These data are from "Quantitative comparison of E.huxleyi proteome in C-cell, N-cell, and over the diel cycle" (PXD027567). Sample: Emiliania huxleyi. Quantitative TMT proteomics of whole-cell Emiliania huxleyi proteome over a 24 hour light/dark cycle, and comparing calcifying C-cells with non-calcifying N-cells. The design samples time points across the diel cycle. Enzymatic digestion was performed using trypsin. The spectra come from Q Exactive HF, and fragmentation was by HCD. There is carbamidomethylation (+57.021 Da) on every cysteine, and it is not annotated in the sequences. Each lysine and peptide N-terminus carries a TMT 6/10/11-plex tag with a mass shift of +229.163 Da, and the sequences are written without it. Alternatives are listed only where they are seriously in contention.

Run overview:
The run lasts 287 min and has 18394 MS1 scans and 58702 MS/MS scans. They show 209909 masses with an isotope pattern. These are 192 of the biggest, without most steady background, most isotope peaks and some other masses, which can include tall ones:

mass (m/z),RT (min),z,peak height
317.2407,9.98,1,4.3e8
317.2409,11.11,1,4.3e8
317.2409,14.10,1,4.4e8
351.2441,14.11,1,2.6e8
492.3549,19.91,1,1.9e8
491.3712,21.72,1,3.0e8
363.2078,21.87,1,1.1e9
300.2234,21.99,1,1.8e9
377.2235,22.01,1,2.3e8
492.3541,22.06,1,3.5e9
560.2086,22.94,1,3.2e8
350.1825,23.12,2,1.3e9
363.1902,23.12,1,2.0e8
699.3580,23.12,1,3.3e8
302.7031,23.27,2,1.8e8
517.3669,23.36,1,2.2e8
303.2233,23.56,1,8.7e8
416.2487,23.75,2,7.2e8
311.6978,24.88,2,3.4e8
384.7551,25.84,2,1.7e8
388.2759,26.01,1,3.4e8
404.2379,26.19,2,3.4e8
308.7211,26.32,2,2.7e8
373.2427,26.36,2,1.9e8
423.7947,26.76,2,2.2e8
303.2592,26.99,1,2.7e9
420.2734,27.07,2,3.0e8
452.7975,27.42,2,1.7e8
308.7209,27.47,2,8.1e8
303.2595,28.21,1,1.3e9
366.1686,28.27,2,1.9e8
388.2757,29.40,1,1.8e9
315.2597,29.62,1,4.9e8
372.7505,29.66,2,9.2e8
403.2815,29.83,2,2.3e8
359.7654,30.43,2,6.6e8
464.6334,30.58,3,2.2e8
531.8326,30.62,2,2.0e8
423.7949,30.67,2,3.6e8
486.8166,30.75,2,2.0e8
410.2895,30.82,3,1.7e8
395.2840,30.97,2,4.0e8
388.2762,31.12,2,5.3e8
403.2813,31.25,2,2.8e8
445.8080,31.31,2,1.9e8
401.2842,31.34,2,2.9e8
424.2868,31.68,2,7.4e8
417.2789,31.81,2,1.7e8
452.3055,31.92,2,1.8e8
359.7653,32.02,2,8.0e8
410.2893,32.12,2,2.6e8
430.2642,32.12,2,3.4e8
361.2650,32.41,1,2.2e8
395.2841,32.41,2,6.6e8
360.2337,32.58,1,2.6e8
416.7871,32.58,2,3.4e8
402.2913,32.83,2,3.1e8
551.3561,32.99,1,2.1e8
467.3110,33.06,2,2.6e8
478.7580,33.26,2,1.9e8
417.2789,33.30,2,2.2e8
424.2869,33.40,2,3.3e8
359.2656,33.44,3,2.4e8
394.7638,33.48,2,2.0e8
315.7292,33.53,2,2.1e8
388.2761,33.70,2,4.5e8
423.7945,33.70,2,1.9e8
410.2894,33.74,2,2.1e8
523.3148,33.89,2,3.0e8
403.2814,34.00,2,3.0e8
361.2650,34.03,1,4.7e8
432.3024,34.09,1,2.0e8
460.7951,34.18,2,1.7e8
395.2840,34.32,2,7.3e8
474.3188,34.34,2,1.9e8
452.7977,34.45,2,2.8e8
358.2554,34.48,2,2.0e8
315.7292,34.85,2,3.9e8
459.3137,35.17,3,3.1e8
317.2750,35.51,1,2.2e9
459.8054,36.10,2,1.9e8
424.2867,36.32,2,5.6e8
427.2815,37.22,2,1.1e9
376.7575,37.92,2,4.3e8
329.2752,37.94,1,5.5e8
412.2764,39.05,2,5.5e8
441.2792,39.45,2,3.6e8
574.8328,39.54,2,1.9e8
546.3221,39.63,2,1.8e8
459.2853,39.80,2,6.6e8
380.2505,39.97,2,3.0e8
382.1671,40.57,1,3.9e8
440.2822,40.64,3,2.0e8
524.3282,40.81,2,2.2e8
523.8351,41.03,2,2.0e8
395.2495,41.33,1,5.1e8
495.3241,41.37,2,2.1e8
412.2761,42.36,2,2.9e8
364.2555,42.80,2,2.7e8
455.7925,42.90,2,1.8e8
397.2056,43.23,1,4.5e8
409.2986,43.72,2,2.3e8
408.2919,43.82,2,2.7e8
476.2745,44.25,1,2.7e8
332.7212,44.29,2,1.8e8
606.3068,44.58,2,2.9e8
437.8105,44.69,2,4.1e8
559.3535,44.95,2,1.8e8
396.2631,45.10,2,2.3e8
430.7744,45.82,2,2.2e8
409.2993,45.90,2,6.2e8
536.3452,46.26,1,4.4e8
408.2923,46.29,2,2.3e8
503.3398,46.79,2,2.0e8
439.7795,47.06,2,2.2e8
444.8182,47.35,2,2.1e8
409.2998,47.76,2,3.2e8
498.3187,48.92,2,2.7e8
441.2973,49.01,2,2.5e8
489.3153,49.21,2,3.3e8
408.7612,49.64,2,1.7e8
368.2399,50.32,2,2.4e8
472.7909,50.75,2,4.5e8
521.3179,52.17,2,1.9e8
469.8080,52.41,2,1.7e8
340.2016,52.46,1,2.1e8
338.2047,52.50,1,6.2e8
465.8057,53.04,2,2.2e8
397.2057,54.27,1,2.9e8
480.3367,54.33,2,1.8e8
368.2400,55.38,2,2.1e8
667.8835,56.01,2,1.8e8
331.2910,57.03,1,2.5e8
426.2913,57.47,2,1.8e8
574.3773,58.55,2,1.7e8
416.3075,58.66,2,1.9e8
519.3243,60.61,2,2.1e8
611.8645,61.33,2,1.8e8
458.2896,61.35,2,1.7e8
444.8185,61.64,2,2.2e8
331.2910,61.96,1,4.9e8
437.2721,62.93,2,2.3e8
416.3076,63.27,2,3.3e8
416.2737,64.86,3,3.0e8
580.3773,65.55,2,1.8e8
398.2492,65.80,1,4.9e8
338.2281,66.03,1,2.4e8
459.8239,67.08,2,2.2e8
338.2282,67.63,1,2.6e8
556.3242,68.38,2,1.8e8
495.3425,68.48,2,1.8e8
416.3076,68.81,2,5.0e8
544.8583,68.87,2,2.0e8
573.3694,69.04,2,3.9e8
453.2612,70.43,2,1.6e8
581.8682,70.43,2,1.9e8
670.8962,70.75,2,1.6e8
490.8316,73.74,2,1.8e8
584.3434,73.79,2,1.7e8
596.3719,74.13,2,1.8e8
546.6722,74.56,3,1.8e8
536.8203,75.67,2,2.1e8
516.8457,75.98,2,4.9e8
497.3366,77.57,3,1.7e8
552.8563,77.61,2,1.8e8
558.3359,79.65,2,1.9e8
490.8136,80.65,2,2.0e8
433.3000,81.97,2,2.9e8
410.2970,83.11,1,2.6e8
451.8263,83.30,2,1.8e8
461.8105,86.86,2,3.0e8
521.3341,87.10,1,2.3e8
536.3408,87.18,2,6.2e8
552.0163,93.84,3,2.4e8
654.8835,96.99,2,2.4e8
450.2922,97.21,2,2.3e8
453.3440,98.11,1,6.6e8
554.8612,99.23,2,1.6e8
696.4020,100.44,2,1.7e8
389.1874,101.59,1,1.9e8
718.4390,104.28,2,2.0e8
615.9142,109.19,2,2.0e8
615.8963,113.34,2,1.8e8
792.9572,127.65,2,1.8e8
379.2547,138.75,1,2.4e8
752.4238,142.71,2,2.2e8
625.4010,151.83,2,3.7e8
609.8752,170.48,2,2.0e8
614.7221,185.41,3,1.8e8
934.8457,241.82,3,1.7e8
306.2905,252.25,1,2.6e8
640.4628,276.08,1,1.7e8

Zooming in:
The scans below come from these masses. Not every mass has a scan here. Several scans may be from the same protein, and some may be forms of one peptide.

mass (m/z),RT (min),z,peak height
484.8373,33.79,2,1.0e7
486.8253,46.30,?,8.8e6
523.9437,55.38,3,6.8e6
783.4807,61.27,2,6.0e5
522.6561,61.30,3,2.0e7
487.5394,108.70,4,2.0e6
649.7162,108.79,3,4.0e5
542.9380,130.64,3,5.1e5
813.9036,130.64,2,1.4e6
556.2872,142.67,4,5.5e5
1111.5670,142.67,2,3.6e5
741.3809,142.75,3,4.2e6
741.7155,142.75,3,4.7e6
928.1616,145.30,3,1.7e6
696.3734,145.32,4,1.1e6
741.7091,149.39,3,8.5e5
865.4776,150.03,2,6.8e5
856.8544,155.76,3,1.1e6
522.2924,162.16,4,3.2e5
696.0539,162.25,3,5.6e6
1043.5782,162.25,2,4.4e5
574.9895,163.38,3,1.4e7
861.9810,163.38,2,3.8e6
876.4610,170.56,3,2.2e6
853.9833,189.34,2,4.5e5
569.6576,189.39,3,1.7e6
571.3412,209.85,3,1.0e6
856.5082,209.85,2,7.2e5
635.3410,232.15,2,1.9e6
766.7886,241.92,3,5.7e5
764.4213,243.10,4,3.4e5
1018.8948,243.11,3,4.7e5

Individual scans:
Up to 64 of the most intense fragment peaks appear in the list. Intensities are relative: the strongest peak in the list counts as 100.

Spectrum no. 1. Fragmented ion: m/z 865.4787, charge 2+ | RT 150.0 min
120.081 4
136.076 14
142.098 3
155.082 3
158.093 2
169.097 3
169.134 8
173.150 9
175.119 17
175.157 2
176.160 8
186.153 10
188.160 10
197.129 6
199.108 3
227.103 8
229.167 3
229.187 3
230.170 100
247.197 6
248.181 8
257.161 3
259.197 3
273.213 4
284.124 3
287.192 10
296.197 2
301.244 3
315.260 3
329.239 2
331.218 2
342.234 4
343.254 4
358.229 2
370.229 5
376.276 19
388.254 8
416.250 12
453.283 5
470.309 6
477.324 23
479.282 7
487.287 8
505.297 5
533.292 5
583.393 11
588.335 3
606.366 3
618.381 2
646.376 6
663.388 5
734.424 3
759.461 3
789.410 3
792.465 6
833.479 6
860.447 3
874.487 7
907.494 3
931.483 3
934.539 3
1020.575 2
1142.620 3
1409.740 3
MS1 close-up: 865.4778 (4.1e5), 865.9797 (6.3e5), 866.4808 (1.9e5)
Rank 1: WATSGGAASELPVVR
Certainty: very high
Alternatives: nothing close
From: Trypsin (EMIHUDRAFT_103784, R1DXS3)
Peak identities:
175.119 y1 +R
470.309 y4 +PVV
583.393 y5 +L
1142.620 y12
416.250 b1 +W
487.287 b2 +A
588.335 b3 +T
789.410 b6 +SGG
860.447 b7 +A
931.483 b8 +A
158.093 y1-NH3
257.161 y2-NH3
453.283 y4-NH3
388.254 a1
230.170 cleaved tag

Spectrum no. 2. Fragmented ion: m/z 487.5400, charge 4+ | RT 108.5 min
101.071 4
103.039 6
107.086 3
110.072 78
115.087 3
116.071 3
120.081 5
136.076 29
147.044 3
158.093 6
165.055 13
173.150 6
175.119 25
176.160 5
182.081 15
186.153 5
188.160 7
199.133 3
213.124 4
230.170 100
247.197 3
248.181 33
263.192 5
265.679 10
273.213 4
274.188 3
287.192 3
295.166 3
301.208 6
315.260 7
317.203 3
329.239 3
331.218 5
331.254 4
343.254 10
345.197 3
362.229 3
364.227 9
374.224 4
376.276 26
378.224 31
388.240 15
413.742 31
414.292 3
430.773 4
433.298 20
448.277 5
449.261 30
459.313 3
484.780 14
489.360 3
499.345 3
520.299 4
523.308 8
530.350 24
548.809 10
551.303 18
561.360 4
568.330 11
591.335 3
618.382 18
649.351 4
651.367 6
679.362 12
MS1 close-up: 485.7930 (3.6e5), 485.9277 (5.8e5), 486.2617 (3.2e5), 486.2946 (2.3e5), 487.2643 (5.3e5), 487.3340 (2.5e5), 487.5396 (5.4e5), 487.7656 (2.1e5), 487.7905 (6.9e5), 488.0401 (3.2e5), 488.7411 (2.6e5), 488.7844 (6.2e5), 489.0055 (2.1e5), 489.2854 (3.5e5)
Rank 1: AFLGHAAAAGAHLPGK
Certainty: very high
Alternatives: nothing close
From: Light harvesting protein (EHUX00137_LOCUS12764, A0A7S3S2F1)
Peak identities:
376.276 y1 +K
433.298 y2 +G
530.350 y3 +P
265.679 y3(2+)
301.208 b1 +A
448.277 b2 +F
561.360 b3 +L
618.382 b4 +G
378.224 b5(2+) +H
413.742 b6(2+) +A
449.261 b7(2+) +A
484.780 b8(2+) +A
520.299 b9(2+) +A
548.809 b10(2+) +G
273.213 a1
110.072 H immonium
120.081 F immonium
230.170 cleaved tag

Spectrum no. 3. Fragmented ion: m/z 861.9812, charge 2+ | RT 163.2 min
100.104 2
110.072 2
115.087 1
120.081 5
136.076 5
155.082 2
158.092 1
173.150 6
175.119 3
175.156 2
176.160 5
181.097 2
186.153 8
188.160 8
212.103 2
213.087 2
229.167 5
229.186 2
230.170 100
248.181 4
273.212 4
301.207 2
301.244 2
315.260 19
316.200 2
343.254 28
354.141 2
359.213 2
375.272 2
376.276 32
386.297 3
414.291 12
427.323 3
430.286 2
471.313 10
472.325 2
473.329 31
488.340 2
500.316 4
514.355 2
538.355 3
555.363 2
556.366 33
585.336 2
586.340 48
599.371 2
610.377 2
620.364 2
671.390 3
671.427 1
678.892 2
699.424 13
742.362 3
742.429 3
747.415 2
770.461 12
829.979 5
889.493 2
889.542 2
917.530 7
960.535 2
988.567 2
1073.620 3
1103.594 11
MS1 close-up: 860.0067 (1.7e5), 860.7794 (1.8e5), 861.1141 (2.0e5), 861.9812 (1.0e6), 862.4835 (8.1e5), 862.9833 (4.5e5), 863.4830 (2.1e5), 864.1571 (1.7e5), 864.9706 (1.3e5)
Rank 1: LAGDLAFADM(ox)PK
Certainty: very high
Alternatives: nothing close
From: Light harvesting protein (EHUX00137_LOCUS12764, A0A7S3S2F1)
Peak identities:
376.276 y1 +K
473.329 y2 +P
620.364 y3 +M(ox)
343.254 b1 +L
414.291 b2 +A
471.313 b3 +G
586.340 b4 +D
699.424 b5 +L
770.461 b6 +A
917.530 b7 +F
988.567 b8 +A
1103.594 b9 +D
556.366 y3-CH4SO
671.390 y4-CH4SO
742.429 y5-CH4SO
889.493 y6-CH4SO
960.535 y7-CH4SO
1073.620 y8-CH4SO
315.260 a1
386.297 a2
671.427 a5
829.979 p-CH4SO(2+)
120.081 F immonium
230.170 cleaved tag

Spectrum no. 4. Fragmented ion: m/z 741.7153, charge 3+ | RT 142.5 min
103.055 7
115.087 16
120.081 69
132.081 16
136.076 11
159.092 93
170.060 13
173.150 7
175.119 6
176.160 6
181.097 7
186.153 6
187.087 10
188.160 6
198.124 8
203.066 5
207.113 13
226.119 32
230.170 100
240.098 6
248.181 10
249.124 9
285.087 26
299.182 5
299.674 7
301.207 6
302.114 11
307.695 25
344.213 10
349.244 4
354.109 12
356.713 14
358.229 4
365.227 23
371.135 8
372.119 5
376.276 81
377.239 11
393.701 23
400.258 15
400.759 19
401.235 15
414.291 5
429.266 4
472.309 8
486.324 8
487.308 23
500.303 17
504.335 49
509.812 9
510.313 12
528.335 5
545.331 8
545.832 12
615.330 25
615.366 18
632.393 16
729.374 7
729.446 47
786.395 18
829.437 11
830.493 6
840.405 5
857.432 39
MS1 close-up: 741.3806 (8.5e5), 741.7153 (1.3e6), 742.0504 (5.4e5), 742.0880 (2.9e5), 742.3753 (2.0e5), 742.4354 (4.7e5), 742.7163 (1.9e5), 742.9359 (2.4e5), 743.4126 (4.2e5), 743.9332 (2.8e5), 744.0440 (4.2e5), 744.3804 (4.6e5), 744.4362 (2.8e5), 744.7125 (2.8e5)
Rank 1: NGVDNGAWDSFTPQQK picked at isotope +1
Certainty: very high
Alternatives: nothing close
From: Light harvesting protein (EHUX00137_LOCUS12764, A0A7S3S2F1)
Peak identities:
376.276 y1 +K
504.335 y2 +Q
632.393 y3 +Q
729.446 y4 +P
365.227 y4(2+)
830.493 y5 +T
344.213 b1 +N
401.235 b2 +G
500.303 b3 +V
615.330 b4 +D
729.374 b5 +N
786.395 b6 +G
857.432 b7 +A
486.324 y2-H2O
487.308 y2-NH3
615.366 y3-NH3
356.713 y4-NH3(2+)
840.405 b7-NH3
472.309 a3
829.437 a7
198.124 internal-PQ-CO
203.066 internal-DS
226.119 internal-PQ
249.124 internal-FT
302.114 internal-WD
120.081 F immonium
159.092 W immonium
230.170 cleaved tag

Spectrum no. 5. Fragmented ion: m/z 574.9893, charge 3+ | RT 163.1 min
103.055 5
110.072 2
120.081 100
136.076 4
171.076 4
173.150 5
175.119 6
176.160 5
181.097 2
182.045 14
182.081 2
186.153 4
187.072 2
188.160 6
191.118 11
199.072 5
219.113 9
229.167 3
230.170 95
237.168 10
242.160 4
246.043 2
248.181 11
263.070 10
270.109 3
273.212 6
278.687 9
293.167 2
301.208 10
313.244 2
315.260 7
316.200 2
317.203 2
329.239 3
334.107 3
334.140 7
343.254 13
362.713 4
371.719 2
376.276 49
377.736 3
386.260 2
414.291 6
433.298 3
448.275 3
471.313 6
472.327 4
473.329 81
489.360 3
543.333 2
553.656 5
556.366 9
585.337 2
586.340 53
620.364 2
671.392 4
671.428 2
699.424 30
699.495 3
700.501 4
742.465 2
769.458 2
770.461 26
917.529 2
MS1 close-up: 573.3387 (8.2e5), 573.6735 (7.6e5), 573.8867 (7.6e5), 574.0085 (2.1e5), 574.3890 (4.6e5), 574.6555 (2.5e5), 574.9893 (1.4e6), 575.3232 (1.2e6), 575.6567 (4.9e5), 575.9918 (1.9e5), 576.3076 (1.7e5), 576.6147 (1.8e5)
The same neutral mass as scan 3, in a different charge state and at about the same time. The peaks in common include that scan's b3, b4, b5, b6, b7, y1, y2 and y3.
Rank 1: LAGDLAFADM(ox)PK
Certainty: very high
Alternatives: nothing close
From: Light harvesting protein (EHUX00137_LOCUS12764, A0A7S3S2F1)
Peak identities:
376.276 y1 +K
473.329 y2 +P
237.168 y2(2+)
620.364 y3 +M(ox)
343.254 b1 +L
414.291 b2 +A
471.313 b3 +G
586.340 b4 +D
699.424 b5 +L
770.461 b6 +A
917.529 b7 +F
556.366 y3-CH4SO
671.392 y4-CH4SO
315.260 a1
671.428 a5
742.465 a6
553.656 p-CH4SO(3+)
187.072 internal-AD
191.118 internal-AF-CO
219.113 internal-AF
263.070 internal-DM(ox)
334.107 internal-ADM(ox)
334.140 internal-FAD
120.081 F immonium
230.170 cleaved tag

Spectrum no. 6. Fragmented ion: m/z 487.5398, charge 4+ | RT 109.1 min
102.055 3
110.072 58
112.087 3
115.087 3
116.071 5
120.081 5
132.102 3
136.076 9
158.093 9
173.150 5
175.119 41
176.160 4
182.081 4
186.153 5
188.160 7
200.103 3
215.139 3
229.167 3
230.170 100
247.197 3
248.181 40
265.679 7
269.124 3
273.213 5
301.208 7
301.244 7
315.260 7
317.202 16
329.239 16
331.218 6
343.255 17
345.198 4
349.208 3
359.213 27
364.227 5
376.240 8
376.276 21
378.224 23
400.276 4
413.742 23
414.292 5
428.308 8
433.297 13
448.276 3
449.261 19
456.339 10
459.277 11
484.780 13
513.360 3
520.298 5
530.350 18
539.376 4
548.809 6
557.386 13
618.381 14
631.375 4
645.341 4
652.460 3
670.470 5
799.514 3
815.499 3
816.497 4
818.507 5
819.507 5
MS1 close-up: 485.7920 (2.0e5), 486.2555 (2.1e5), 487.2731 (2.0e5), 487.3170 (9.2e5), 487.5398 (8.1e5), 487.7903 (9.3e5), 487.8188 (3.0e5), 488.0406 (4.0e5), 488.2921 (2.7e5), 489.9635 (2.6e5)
Same precursor as scan 2. The peaks in common include that scan's b7(2+), b8(2+), b9(2+), b10(2+), y1, y2, y3 and y3(2+).
Rank 1: AFLGHAAAAGAHLPGK
Certainty: very high
Alternatives: nothing close
From: Light harvesting protein (EHUX00137_LOCUS12764, A0A7S3S2F1)
Peak identities:
376.276 y1 +K
433.297 y2 +G
530.350 y3 +P
265.679 y3(2+)
301.208 b1 +A
448.276 b2 +F
618.381 b4 +LG
378.224 b5(2+) +H
413.742 b6(2+) +A
449.261 b7(2+) +A
484.780 b8(2+) +A
520.298 b9(2+) +A
548.809 b10(2+) +G
273.213 a1
200.103 internal-AAG
110.072 H immonium
120.081 F immonium
230.170 cleaved tag

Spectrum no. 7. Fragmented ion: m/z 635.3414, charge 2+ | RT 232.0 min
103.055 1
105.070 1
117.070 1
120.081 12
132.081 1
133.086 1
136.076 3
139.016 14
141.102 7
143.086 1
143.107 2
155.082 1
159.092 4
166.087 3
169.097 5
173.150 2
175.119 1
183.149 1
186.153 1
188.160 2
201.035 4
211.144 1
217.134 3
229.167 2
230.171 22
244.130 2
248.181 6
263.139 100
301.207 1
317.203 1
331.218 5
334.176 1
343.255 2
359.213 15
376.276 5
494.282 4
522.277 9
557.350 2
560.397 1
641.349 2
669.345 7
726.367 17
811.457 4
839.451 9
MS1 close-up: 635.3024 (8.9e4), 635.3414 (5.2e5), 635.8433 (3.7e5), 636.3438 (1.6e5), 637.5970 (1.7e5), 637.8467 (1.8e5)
Rank 1: EYFGLPAPF
Certainty: very high
Alternatives: nothing close
From: Light harvesting protein (EHUX00137_LOCUS12764, A0A7S3S2F1)
Peak identities:
166.087 y1 +F
263.139 y2 +P
334.176 y3 +A
359.213 b1 +E
522.277 b2 +Y
669.345 b3 +F
726.367 b4 +G
839.451 b5 +L
331.218 a1
494.282 a2
641.349 a3
811.457 a5
141.102 internal-PA-CO
169.097 internal-PA
183.149 internal-LP-CO
211.144 internal-LP
120.081 F immonium
136.076 Y immonium
230.171 cleaved tag

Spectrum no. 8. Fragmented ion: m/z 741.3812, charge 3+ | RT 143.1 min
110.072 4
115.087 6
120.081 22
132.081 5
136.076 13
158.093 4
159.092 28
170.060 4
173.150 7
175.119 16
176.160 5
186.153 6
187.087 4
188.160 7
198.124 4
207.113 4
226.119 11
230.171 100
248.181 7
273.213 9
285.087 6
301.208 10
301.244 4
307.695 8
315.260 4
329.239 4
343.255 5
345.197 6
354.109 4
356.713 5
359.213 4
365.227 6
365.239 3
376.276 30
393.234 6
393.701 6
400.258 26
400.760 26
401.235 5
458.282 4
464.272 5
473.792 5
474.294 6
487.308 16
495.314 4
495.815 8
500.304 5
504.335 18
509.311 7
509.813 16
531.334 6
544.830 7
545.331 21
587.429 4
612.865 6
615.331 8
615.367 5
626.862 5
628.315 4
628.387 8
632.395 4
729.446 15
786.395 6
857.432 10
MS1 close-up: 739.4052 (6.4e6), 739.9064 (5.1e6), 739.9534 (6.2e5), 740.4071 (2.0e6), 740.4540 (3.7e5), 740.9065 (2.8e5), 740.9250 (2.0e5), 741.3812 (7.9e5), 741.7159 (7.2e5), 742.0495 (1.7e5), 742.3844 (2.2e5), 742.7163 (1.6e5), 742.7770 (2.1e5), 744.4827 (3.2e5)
Rank 1: NGVDNGAWDSFTPQQK
Certainty: very high
Alternatives: nothing close
From: Light harvesting protein (EHUX00137_LOCUS12764, A0A7S3S2F1)
Peak identities:
376.276 y1 +K
504.335 y2 +Q
632.395 y3 +Q
729.446 y4 +P
365.227 y4(2+)
401.235 b2 +NG
500.304 b3 +V
615.331 b4 +D
786.395 b6 +NG
857.432 b7 +A
487.308 y2-NH3
615.367 y3-NH3
356.713 y4-NH3(2+)
120.081 F immonium
159.092 W immonium
230.171 cleaved tag

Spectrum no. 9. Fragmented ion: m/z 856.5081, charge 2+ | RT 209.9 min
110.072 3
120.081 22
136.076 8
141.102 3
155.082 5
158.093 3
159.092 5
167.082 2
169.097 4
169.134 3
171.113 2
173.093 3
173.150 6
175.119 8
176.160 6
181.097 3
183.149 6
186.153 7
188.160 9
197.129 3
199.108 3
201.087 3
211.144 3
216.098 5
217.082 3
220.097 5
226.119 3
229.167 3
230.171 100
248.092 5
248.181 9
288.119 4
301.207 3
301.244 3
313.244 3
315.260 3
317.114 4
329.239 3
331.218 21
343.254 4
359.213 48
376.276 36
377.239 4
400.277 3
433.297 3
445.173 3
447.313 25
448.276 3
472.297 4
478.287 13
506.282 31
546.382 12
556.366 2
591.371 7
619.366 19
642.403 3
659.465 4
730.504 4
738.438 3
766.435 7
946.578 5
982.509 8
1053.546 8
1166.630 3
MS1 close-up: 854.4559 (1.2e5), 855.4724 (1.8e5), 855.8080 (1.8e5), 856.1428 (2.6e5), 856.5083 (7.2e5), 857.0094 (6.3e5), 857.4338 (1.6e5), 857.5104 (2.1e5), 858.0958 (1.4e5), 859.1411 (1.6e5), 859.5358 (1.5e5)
Rank 1: EFLFSEALVAK
Certainty: very high
Alternatives: nothing close
From: Uncharacterized protein (EHUX00137_LOCUS39806, A0A7S3TKA8)
Peak identities:
376.276 y1 +K
447.313 y2 +A
546.382 y3 +V
659.465 y4 +L
730.504 y5 +A
946.578 y7 +SE
359.213 b1 +E
506.282 b2 +F
619.366 b3 +L
766.435 b4 +F
982.509 b6 +SE
1053.546 b7 +A
1166.630 b8 +L
331.218 a1
478.287 a2
591.371 a3
738.438 a4
171.113 internal-VA
173.093 internal-EA-CO
201.087 internal-EA
217.082 internal-SE
288.119 internal-SEA
120.081 F immonium
230.171 cleaved tag

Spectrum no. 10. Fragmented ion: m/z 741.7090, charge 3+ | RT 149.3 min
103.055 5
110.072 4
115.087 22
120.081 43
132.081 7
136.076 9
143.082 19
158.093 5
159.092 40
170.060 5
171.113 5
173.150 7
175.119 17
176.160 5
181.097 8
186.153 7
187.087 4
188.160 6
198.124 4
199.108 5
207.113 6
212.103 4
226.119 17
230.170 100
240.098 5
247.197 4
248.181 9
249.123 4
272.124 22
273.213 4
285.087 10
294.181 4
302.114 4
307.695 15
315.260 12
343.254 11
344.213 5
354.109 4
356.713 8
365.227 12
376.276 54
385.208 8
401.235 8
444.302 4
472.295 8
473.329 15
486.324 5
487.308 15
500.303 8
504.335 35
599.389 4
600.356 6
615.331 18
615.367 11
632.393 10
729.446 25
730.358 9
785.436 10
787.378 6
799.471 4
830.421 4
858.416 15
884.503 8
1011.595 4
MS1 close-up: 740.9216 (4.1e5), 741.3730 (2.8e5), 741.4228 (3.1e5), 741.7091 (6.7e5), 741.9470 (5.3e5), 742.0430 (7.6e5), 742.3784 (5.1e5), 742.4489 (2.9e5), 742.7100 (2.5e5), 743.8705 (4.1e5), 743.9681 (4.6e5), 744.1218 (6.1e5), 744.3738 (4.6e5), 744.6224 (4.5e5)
Relative to scan 8, this peptide measures about 0.98 Da heavier. Recurring here: scan 8's b2, b3, b4, y1, y2, y3, y4 and y4(2+). Moved by the same mass: scan 8's b6 to 787.378, b7 to 858.416.
Rank 1: NGVDN(deam)GAWDSFTPQQK
Certainty: very high
Alternatives: nothing close
From: Light harvesting protein (EHUX00137_LOCUS12764, A0A7S3S2F1)
Peak identities:
376.276 y1 +K
504.335 y2 +Q
632.393 y3 +Q
729.446 y4 +P
365.227 y4(2+)
344.213 b1 +N
401.235 b2 +G
500.303 b3 +V
615.331 b4 +D
730.358 b5 +N(deam)
787.378 b6 +G
858.416 b7 +A
486.324 y2-H2O
487.308 y2-NH3
615.367 y3-NH3
356.713 y4-NH3(2+)
830.421 a7
171.113 internal-TP-CO
181.097 internal-TP-H2O
198.124 internal-PQ-CO
199.108 internal-TP
226.119 internal-PQ
249.123 internal-FT
272.124 internal-GVD
302.114 internal-WD
120.081 F immonium
159.092 W immonium
230.170 cleaved tag

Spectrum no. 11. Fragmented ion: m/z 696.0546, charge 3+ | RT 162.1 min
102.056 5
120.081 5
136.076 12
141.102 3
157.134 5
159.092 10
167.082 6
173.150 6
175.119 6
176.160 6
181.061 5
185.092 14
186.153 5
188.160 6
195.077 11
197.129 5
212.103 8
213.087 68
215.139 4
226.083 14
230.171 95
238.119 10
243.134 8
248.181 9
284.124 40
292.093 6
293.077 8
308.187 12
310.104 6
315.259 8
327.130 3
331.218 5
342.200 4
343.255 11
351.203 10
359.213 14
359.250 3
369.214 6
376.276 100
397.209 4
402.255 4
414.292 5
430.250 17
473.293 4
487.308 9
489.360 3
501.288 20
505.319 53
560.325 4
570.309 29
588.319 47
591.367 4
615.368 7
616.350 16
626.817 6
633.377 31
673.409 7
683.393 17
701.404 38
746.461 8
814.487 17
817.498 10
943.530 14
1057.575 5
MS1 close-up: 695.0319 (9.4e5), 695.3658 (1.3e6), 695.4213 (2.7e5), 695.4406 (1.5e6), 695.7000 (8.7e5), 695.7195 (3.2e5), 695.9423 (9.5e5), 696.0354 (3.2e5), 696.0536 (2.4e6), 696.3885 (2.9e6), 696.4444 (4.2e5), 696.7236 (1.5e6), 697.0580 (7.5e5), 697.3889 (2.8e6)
Rank 1: EAASLLENPDALQEK
Certainty: very high
Alternatives: nothing close
From: STI1 domain-containing protein (EMIHUDRAFT_442325, R1FC91)
Peak identities:
376.276 y1 +K
505.319 y2 +E
633.377 y3 +Q
746.461 y4 +L
817.498 y5 +A
359.213 b1 +E
430.250 b2 +A
501.288 b3 +A
588.319 b4 +S
701.404 b5 +L
814.487 b6 +L
943.530 b7 +E
1057.575 b8 +N
359.250 y1-NH3
487.308 y2-H2O
615.368 y3-H2O
616.350 y3-NH3
308.187 y3-H2O(2+)
570.309 b4-H2O
683.393 b5-H2O
331.218 a1
402.255 a2
473.293 a3
560.325 a4
673.409 a5
185.092 internal-PD-CO
212.103 internal-NP
213.087 internal-PD
215.139 internal-LE-CO
243.134 internal-LE
284.124 internal-PDA
327.130 internal-NPD
397.209 internal-PDAL
102.056 E immonium
230.171 cleaved tag

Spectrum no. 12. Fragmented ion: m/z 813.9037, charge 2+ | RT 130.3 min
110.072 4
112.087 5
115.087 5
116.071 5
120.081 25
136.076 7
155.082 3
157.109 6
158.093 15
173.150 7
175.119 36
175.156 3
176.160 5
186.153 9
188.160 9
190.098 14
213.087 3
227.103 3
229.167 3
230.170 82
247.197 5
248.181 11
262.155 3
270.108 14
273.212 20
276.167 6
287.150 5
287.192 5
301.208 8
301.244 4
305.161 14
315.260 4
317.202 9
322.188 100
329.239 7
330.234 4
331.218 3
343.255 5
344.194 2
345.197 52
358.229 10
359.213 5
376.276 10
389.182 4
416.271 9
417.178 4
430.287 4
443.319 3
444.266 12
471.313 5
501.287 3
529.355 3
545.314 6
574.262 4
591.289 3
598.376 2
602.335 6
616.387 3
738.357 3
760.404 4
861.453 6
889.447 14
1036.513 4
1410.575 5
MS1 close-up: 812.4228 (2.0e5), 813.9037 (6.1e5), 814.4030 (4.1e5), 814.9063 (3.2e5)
Rank 1: DVTGTGEFPGDFR
Certainty: very high
Alternatives: nothing close
From: Light harvesting protein (EHUX00137_LOCUS12764, A0A7S3S2F1)
Peak identities:
175.119 y1 +R
322.188 y2 +F
591.289 y5 +PGD
738.357 y6 +F
345.197 b1 +D
444.266 b2 +V
545.314 b3 +T
602.335 b4 +G
760.404 b6 +TG
889.447 b7 +E
1036.513 b8 +F
157.109 y1-H2O
158.093 y1-NH3
305.161 y2-NH3
574.262 y5-NH3
317.202 a1
416.271 a2
861.453 a7
155.082 internal-PG
270.108 internal-PGD
417.178 internal-FPGD
112.087 R-NH3 immonium
120.081 F immonium
230.170 cleaved tag

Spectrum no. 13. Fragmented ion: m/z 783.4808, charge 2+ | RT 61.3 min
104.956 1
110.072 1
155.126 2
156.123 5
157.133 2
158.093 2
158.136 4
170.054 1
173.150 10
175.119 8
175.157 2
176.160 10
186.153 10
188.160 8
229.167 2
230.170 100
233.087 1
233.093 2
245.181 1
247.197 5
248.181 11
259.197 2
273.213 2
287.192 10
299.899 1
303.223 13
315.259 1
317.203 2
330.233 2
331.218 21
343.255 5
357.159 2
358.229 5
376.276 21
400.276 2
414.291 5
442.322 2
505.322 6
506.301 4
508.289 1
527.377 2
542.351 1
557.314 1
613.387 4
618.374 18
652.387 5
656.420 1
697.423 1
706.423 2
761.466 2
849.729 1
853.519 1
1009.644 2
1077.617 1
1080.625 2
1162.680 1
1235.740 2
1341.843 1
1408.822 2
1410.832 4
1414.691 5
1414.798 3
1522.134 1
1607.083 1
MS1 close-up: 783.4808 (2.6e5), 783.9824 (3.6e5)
Rank 1: TPEKFEK
Certainty: high
Alternatives: nothing close
From: Light harvesting protein (EHUX00137_LOCUS12764, A0A7S3S2F1)
Peak identities:
376.276 y1 +K
505.322 y2 +E
652.387 y3 +F
1009.644 y4 +K
1235.740 y6 +PE
618.374 y6(2+)
331.218 b1 +T
557.314 b3 +PE
303.223 a1
400.276 a2
230.170 cleaved tag

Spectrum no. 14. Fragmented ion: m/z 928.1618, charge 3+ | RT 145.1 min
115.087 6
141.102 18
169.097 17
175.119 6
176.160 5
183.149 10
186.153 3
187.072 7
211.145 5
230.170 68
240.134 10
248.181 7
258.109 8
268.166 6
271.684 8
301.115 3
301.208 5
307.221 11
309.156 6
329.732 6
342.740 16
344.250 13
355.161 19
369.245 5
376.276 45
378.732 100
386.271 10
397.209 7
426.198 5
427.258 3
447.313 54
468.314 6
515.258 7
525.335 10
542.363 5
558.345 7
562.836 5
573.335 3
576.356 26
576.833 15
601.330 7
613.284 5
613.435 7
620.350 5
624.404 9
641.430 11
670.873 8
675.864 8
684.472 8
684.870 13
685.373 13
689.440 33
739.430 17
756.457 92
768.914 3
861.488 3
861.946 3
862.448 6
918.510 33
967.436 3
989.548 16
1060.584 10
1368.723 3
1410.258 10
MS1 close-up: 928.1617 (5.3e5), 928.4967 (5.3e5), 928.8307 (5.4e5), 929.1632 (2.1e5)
Rank 1: RVGVDPLGESEPAADAAGGDLEAK
Certainty: very high
Alternatives: nothing close
From: STI1 domain-containing protein (EMIHUDRAFT_442325, R1FC91)
Peak identities:
376.276 y1 +K
447.313 y2 +A
576.356 y3 +E
689.440 y4 +L
861.488 y6 +GD
918.510 y7 +G
989.548 y8 +A
1060.584 y9 +A
386.271 b1 +R
542.363 b3 +VG
271.684 b3(2+)
641.430 b4 +V
756.457 b5 +D
378.732 b5(2+)
427.258 b6(2+) +P
576.833 b9(2+) +LGE
620.350 b10(2+) +S
1368.723 b11 +E
684.870 b11(2+)
768.914 b13(2+) +PA
861.946 b15(2+) +AD
558.345 y3-H2O
468.314 b2-NH3
525.335 b3-NH3
624.404 b4-NH3
739.430 b5-NH3
675.864 b11-H2O(2+)
613.435 a4
141.102 internal-PA-CO
169.097 internal-PA
183.149 internal-PL-CO
187.072 internal-GE
211.145 internal-PL
240.134 internal-PAA
258.109 internal-AAD
268.166 internal-PLG
301.115 internal-AGGD
355.161 internal-PAAD
397.209 internal-PLGE
426.198 internal-PAADA
613.284 internal-PLGESE
230.170 cleaved tag
685.373 b11(2+) M+1
862.448 b15(2+) M+1

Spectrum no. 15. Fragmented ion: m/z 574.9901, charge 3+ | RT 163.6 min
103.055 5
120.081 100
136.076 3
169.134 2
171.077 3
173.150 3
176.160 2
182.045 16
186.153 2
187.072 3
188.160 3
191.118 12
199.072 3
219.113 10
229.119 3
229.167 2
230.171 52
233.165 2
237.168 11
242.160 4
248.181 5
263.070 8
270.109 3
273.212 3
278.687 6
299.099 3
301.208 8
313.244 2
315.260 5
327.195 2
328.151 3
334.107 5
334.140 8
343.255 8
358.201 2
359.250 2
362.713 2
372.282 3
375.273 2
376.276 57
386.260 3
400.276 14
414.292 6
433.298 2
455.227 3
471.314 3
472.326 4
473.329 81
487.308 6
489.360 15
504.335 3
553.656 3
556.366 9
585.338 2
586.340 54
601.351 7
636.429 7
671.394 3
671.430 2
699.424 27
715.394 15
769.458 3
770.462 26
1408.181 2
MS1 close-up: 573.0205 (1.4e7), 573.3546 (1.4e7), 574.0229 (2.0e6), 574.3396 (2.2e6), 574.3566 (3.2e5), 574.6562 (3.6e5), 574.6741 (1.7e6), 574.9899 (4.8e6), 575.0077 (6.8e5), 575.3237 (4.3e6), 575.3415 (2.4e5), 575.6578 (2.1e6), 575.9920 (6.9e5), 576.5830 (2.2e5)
The same neutral mass as scan 3, at another charge and at about the same time. Shared peaks include scan 3's b1, b2, b3, b4, b5, b6, y1 and y2.
Rank 1: LAGDLAFADM(ox)PK
Certainty: very high
Alternatives: nothing close
From: Light harvesting protein (EHUX00137_LOCUS12764, A0A7S3S2F1)
Peak identities:
376.276 y1 +K
473.329 y2 +P
237.168 y2(2+)
343.255 b1 +L
414.292 b2 +A
471.314 b3 +G
586.340 b4 +D
699.424 b5 +L
770.462 b6 +A
359.250 y1-NH3
556.366 y3-CH4SO
671.394 y4-CH4SO
315.260 a1
671.430 a5
553.656 p-CH4SO(3+)
187.072 internal-AD
191.118 internal-AF-CO
219.113 internal-AF
229.119 internal-DL
263.070 internal-DM(ox)
334.107 internal-ADM(ox)
334.140 internal-FAD
120.081 F immonium
230.171 cleaved tag

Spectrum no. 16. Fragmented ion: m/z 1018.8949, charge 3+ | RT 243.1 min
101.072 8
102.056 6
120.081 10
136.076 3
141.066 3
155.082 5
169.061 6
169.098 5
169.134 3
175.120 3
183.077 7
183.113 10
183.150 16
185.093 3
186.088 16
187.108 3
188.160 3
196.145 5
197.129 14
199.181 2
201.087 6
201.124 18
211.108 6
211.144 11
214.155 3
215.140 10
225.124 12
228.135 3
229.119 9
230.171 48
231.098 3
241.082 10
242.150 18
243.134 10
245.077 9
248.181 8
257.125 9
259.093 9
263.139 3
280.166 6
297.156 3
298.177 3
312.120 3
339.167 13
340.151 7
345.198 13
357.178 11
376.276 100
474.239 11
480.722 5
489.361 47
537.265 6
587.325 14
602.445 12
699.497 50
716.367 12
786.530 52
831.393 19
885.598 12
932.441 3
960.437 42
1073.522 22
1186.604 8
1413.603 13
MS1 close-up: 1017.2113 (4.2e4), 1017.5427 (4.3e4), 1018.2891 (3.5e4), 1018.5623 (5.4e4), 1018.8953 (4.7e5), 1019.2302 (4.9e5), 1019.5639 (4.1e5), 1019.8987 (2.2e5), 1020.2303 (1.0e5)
Rank 1: DELEDELIQLDLEEAGQVSPLLK
Certainty: very high
Alternatives: nothing close
From: Uncharacterized protein (EHUX00137_LOCUS39806, A0A7S3TKA8)
Peak identities:
376.276 y1 +K
489.361 y2 +L
602.445 y3 +L
699.497 y4 +P
786.530 y5 +S
885.598 y6 +V
345.198 b1 +D
474.239 b2 +E
587.325 b3 +L
716.367 b4 +E
831.393 b5 +D
960.437 b6 +E
1073.522 b7 +L
1186.604 b8 +I
932.441 a6
169.098 internal-VS-H2O
183.077 internal-EA-H2O
183.150 internal-PL-CO
185.093 internal-SP
186.088 internal-GQ
187.108 internal-VS
201.087 internal-EA
201.124 internal-LD-CO
211.144 internal-PL
214.155 internal-IQ-CO
215.140 internal-EL-CO
225.124 internal-EL-H2O
228.135 internal-QV
229.119 internal-LD
231.098 internal-EE-CO
241.082 internal-EE-H2O
242.150 internal-IQ
243.134 internal-EL
245.077 internal-ED
257.125 internal-AGQ
259.093 internal-EE
280.166 internal-SPL-H2O
298.177 internal-SPL
357.178 internal-QLD
101.072 Q immonium
102.056 E immonium
230.171 cleaved tag

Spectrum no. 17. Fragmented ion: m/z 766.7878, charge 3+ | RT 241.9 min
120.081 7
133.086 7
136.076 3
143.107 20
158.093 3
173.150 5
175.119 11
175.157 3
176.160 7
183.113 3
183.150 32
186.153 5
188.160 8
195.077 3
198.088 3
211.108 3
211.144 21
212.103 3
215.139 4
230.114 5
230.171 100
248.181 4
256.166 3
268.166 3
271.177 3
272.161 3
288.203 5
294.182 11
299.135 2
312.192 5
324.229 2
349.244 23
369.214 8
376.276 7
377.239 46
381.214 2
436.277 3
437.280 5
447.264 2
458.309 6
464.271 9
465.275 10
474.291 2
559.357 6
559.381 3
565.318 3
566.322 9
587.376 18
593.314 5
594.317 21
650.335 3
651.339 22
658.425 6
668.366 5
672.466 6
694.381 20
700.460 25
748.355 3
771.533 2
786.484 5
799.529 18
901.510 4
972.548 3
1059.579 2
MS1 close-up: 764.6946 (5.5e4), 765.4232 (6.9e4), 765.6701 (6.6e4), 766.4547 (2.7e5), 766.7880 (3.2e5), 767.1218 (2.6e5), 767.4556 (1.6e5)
Rank 1: FPLLVPLTQSADGAVTGLLR picked at isotope +1
Certainty: very high
Alternatives: nothing close
From: Trypsin (EMIHUDRAFT_103784, R1DXS3)
Peak identities:
175.119 y1 +R
288.203 y2 +L
458.309 y4 +GL
559.357 y5 +T
658.425 y6 +V
786.484 y8 +GA
901.510 y9 +D
972.548 y10 +A
1059.579 y11 +S
594.317 y12(2+) +Q
377.239 b1 +F
474.291 b2 +P
587.376 b3 +L
700.460 b4 +L
799.529 b5 +V
158.093 y1-NH3
271.177 y2-NH3
349.244 a1
559.381 a3
672.466 a4
771.533 a5
272.161 internal-AVT
294.182 internal-PLT-H2O
312.192 internal-PLT
324.229 internal-PLL
120.081 F immonium
230.171 cleaved tag

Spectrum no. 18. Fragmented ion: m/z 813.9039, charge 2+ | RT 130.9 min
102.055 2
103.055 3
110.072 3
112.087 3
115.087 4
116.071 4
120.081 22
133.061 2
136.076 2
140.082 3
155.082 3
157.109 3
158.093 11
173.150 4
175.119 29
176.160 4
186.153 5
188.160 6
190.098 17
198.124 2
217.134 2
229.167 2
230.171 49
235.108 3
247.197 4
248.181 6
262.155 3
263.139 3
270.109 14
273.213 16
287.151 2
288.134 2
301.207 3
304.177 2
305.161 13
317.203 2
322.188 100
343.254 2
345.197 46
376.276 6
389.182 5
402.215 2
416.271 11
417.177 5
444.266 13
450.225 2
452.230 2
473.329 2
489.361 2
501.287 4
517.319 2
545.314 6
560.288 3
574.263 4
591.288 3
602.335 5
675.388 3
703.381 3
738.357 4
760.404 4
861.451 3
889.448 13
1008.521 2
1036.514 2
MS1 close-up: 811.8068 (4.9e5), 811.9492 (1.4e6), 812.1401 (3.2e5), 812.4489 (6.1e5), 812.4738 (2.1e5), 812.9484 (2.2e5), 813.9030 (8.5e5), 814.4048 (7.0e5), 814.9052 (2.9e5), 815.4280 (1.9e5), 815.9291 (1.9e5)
Same precursor as scan 12. Recurring here: scan 12's b4, b6, b7, b8, y1, y2, y5 and y6.
Rank 1: DVTGTGEFPGDFR
Certainty: very high
Alternatives: nothing close
From: Light harvesting protein (EHUX00137_LOCUS12764, A0A7S3S2F1)
Peak identities:
175.119 y1 +R
322.188 y2 +F
591.288 y5 +PGD
738.357 y6 +F
345.197 b1 +D
444.266 b2 +V
545.314 b3 +T
602.335 b4 +G
703.381 b5 +T
760.404 b6 +G
889.448 b7 +E
1036.514 b8 +F
157.109 y1-H2O
158.093 y1-NH3
304.177 y2-H2O
305.161 y2-NH3
574.263 y5-NH3
317.203 a1
416.271 a2
517.319 a3
675.388 a5
861.451 a7
1008.521 a8
155.082 internal-PG
270.109 internal-PGD
417.177 internal-FPGD
102.055 E immonium
112.087 R-NH3 immonium
120.081 F immonium
230.171 cleaved tag

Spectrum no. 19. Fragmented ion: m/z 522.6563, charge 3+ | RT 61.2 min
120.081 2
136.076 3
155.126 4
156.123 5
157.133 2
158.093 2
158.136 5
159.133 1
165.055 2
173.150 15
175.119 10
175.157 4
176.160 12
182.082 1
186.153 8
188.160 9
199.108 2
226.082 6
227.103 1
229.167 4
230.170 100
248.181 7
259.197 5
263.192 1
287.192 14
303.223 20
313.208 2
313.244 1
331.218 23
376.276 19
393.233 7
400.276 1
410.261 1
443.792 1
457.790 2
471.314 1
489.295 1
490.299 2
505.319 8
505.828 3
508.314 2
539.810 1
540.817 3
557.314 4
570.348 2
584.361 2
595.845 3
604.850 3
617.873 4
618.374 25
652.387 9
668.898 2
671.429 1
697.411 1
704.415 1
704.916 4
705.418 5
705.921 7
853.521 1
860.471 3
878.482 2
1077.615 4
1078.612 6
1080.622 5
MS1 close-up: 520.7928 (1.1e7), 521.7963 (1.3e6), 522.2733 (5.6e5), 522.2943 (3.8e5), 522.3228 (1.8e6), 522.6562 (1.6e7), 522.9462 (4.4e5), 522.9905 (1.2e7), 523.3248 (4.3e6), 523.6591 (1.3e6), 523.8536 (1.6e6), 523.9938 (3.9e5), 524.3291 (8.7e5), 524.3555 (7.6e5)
Same neutral mass as scan 13, in a different charge state and at about the same time. Recurring here: scan 13's b1, b3, y1, y2, y3 and y6(2+).
Rank 1: TPEKFEK
Certainty: very high
Alternatives: nothing close
From: Light harvesting protein (EHUX00137_LOCUS12764, A0A7S3S2F1)
Peak identities:
376.276 y1 +K
505.319 y2 +E
652.387 y3 +F
618.374 y6(2+) +PEK
331.218 b1 +T
557.314 b3 +PE
457.790 b4(2+) +K
595.845 b6(2+) +FE
410.261 b2-H2O
303.223 a1
400.276 a2
584.361 internal-PEK
860.471 internal-PEKFE
120.081 F immonium
230.170 cleaved tag

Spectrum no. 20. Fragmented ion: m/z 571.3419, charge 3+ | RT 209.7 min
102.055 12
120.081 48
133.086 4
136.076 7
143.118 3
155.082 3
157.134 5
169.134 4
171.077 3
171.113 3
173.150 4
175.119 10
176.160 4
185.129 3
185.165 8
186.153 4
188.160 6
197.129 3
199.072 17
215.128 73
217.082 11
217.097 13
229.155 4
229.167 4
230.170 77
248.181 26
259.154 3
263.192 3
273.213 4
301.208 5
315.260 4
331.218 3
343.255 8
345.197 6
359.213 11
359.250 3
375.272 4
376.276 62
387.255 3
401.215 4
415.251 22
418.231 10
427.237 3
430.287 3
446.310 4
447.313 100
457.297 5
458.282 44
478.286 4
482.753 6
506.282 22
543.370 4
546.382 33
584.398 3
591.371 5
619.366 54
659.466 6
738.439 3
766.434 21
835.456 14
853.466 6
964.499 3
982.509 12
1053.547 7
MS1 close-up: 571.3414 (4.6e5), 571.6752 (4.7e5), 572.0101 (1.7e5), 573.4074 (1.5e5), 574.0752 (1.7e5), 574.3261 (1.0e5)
Same neutral mass as scan 9, at another charge and at about the same time. Recurring here: that scan's b3, b4, b6, b7, y1, y2, y3 and y4.
Rank 1: EFLFSEALVAK
Certainty: very high
Alternatives: nothing close
From: Uncharacterized protein (EHUX00137_LOCUS39806, A0A7S3TKA8)
Peak identities:
376.276 y1 +K
447.313 y2 +A
546.382 y3 +V
659.466 y4 +L
359.213 b1 +E
506.282 b2 +F
619.366 b3 +L
766.434 b4 +F
853.466 b5 +S
982.509 b6 +E
1053.547 b7 +A
359.250 y1-NH3
430.287 y2-NH3
835.456 b5-H2O
964.499 b6-H2O
331.218 a1
478.286 a2
591.371 a3
738.439 a4
143.118 internal-VA-CO
157.134 internal-AL-CO
171.113 internal-VA
185.129 internal-AL
199.072 internal-SE-H2O
217.082 internal-SE
102.055 E immonium
120.081 F immonium
230.170 cleaved tag

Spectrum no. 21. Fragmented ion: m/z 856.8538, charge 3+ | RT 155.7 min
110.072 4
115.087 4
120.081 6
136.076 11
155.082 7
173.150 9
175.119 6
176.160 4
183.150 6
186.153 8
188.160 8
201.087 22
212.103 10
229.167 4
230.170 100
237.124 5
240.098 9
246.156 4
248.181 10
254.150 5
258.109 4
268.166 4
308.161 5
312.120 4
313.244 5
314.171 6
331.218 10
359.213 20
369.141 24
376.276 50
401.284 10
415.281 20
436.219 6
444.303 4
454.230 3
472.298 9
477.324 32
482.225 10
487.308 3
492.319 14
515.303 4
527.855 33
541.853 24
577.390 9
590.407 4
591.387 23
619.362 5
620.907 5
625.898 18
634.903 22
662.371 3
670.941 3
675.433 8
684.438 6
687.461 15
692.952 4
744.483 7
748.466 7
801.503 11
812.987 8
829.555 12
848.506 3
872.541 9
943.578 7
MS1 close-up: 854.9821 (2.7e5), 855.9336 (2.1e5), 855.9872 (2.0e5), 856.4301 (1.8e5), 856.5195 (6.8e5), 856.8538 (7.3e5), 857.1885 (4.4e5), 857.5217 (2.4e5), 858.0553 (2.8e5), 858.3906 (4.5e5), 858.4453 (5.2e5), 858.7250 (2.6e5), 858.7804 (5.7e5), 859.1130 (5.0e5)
Rank 1: none found

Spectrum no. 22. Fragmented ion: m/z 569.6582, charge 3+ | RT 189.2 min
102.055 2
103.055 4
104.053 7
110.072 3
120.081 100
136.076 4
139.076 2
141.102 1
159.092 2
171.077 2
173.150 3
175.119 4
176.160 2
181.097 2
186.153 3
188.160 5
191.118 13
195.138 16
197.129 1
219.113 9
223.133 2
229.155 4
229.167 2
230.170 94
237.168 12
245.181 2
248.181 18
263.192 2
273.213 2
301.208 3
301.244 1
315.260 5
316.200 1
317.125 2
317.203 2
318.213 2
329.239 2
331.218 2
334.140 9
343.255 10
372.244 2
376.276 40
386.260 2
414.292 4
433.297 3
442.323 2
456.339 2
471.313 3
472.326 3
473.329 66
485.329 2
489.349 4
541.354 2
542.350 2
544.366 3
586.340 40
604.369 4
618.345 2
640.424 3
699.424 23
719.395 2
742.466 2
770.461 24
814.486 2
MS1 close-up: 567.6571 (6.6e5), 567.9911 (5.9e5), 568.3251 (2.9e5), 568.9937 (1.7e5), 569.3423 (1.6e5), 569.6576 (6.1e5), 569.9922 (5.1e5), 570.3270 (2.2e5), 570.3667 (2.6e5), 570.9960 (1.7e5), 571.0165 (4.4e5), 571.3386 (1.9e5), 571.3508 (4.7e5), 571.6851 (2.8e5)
Compared with scan 5, this peptide measures about 15.99 Da lighter. Recurring here: that scan's b2, b3, b4, b5, b6, y1, y2 and y2(2+). Shifted by that mass: that scan's y3 to 604.369.
Rank 1: LAGDLAFADMPK
Certainty: very high
Alternatives: nothing close
From: Light harvesting protein (EHUX00137_LOCUS12764, A0A7S3S2F1)
Peak identities:
376.276 y1 +K
473.329 y2 +P
237.168 y2(2+)
604.369 y3 +M
719.395 y4 +D
343.255 b1 +L
414.292 b2 +A
471.313 b3 +G
586.340 b4 +D
699.424 b5 +L
770.461 b6 +A
315.260 a1
742.466 a6
191.118 internal-AF-CO
219.113 internal-AF
334.140 internal-FAD
104.053 M immonium
120.081 F immonium
230.170 cleaved tag

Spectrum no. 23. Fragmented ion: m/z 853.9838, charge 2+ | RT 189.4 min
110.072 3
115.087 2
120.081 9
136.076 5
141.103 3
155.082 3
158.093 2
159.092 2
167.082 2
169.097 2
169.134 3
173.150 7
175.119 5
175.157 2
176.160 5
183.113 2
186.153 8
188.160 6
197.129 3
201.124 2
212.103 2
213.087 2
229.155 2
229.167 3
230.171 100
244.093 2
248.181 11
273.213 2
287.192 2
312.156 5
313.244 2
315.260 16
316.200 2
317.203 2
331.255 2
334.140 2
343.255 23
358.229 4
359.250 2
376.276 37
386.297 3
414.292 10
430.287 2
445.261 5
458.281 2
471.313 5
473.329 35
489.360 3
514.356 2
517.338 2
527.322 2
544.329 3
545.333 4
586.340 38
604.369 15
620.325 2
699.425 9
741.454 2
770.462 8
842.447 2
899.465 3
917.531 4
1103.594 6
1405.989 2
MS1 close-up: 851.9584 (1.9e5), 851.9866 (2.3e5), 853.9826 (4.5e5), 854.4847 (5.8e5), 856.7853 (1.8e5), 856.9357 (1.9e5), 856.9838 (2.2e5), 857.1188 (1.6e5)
Same neutral mass as scan 22, at another charge and at about the same time. Recurring here: scan 22's b2, b3, b4, b5, b6, y1, y2 and y3.
Rank 1: LAGDLAFADMPK
Certainty: very high
Alternatives: nothing close
From: Light harvesting protein (EHUX00137_LOCUS12764, A0A7S3S2F1)
Peak identities:
376.276 y1 +K
473.329 y2 +P
604.369 y3 +M
343.255 b1 +L
414.292 b2 +A
471.313 b3 +G
586.340 b4 +D
699.425 b5 +L
770.462 b6 +A
917.531 b7 +F
1103.594 b9 +AD
359.250 y1-NH3
315.260 a1
386.297 a2
244.093 internal-AGD
334.140 internal-FAD
120.081 F immonium
230.171 cleaved tag

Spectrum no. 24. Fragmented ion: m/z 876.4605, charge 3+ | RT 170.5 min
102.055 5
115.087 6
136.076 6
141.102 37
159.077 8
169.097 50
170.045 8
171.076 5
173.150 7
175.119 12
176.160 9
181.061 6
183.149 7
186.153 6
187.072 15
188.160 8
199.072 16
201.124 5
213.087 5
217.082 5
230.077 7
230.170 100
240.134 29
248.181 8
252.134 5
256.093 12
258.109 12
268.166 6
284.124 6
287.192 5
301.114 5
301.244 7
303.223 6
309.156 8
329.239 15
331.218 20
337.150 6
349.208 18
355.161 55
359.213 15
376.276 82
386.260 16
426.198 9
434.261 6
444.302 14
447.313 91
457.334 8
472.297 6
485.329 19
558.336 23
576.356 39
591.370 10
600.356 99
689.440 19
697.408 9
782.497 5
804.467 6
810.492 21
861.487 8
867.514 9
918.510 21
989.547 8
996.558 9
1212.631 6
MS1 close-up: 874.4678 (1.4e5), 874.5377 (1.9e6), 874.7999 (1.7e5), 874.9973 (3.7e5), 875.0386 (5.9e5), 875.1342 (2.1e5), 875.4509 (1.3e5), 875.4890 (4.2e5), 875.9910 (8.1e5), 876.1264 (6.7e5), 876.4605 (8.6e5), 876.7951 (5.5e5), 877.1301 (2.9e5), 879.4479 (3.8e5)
Rank 1: VGVDPLGESEPAADAAGGDLEAK picked at isotope +1
Certainty: very high
Alternatives: nothing close
From: STI1 domain-containing protein (EMIHUDRAFT_442325, R1FC91)
Peak identities:
376.276 y1 +K
447.313 y2 +A
576.356 y3 +E
689.440 y4 +L
804.467 y5 +D
861.487 y6 +G
918.510 y7 +G
989.547 y8 +A
329.239 b1 +V
386.260 b2 +G
485.329 b3 +V
600.356 b4 +D
697.408 b5 +P
810.492 b6 +L
867.514 b7 +G
996.558 b8 +E
1212.631 b10 +SE
301.244 a1
457.334 a3
782.497 a6
141.102 internal-PA-CO
159.077 internal-GE-CO
169.097 internal-PA
187.072 internal-GE
199.072 internal-ES-H2O
213.087 internal-DP
217.082 internal-ES
230.077 internal-GGD
240.134 internal-PAA
258.109 internal-AAD
268.166 internal-PLG
301.114 internal-AGGD
355.161 internal-PAAD
426.198 internal-PAADA
102.055 E immonium
230.170 cleaved tag

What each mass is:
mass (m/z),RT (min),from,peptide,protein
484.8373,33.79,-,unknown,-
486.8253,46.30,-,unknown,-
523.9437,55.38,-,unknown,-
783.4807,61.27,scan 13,TPEKFEK,Light harvesting protein (A0A7S3S2F1)
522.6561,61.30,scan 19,TPEKFEK,Light harvesting protein (A0A7S3S2F1)
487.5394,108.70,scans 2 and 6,AFLGHAAAAGAHLPGK,Light harvesting protein (A0A7S3S2F1)
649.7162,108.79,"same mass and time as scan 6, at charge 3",AFLGHAAAAGAHLPGK,Light harvesting protein (A0A7S3S2F1)
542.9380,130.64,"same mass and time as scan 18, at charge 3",DVTGTGEFPGDFR,Light harvesting protein (A0A7S3S2F1)
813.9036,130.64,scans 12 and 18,DVTGTGEFPGDFR,Light harvesting protein (A0A7S3S2F1)
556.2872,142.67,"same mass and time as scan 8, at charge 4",NGVDNGAWDSFTPQQK,Light harvesting protein (A0A7S3S2F1)
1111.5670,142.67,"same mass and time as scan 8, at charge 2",NGVDNGAWDSFTPQQK,Light harvesting protein (A0A7S3S2F1)
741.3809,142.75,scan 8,NGVDNGAWDSFTPQQK,Light harvesting protein (A0A7S3S2F1)
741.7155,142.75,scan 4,NGVDNGAWDSFTPQQK picked at isotope +1,Light harvesting protein (A0A7S3S2F1)
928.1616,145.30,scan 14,RVGVDPLGESEPAADAAGGDLEAK,STI1 domain-containing protein (R1FC91)
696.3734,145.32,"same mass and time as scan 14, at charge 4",RVGVDPLGESEPAADAAGGDLEAK,STI1 domain-containing protein (R1FC91)
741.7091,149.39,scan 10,NGVDN(deam)GAWDSFTPQQK,Light harvesting protein (A0A7S3S2F1)
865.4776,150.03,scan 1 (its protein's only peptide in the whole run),WATSGGAASELPVVR,Trypsin (R1DXS3) (rests on one peptide)
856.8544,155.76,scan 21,unknown,-
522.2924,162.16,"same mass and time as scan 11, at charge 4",EAASLLENPDALQEK,STI1 domain-containing protein (R1FC91)
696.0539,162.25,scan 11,EAASLLENPDALQEK,STI1 domain-containing protein (R1FC91)
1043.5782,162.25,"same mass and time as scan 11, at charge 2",EAASLLENPDALQEK,STI1 domain-containing protein (R1FC91)
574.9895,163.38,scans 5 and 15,LAGDLAFADM(ox)PK,Light harvesting protein (A0A7S3S2F1)
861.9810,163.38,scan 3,LAGDLAFADM(ox)PK,Light harvesting protein (A0A7S3S2F1)
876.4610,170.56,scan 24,VGVDPLGESEPAADAAGGDLEAK picked at isotope +1,STI1 domain-containing protein (R1FC91)
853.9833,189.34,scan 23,LAGDLAFADMPK,Light harvesting protein (A0A7S3S2F1)
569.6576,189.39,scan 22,LAGDLAFADMPK,Light harvesting protein (A0A7S3S2F1)
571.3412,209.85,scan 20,EFLFSEALVAK,Uncharacterized protein (A0A7S3TKA8)
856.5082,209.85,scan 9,EFLFSEALVAK,Uncharacterized protein (A0A7S3TKA8)
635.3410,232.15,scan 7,EYFGLPAPF,Light harvesting protein (A0A7S3S2F1)
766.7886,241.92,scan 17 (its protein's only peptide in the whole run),FPLLVPLTQSADGAVTGLLR picked at isotope +1,Trypsin (R1DXS3) (rests on one peptide)
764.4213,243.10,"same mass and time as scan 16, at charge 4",DELEDELIQLDLEEAGQVSPLLK,Uncharacterized protein (A0A7S3TKA8)
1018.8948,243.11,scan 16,DELEDELIQLDLEEAGQVSPLLK,Uncharacterized protein (A0A7S3TKA8)

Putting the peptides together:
- Scans 1 and 17: 2 peptides of Trypsin (EMIHUDRAFT_103784, R1DXS3). These scans cover residues 441-475 of its 701 residues.
- Scans 2, 3, 4, 5, 6, 7, 8, 10, 12, 13, 15, 18, 19, 22 and 23: 6 peptides of Light harvesting protein (EHUX00137_LOCUS12764, A0A7S3S2F1). These scans cover residues 63-69, 84-111, 142-170 and 206-214 of its 214 residues.
- Scans 9, 16 and 20: 2 peptides of Uncharacterized protein (EHUX00137_LOCUS39806, A0A7S3TKA8). These scans cover residues 55-88 of its 256 residues.
- Scans 11, 14 and 24: 3 peptides of STI1 domain-containing protein (EMIHUDRAFT_442325, R1FC91). These scans cover residues 22-45 and 105-119 of its 263 residues.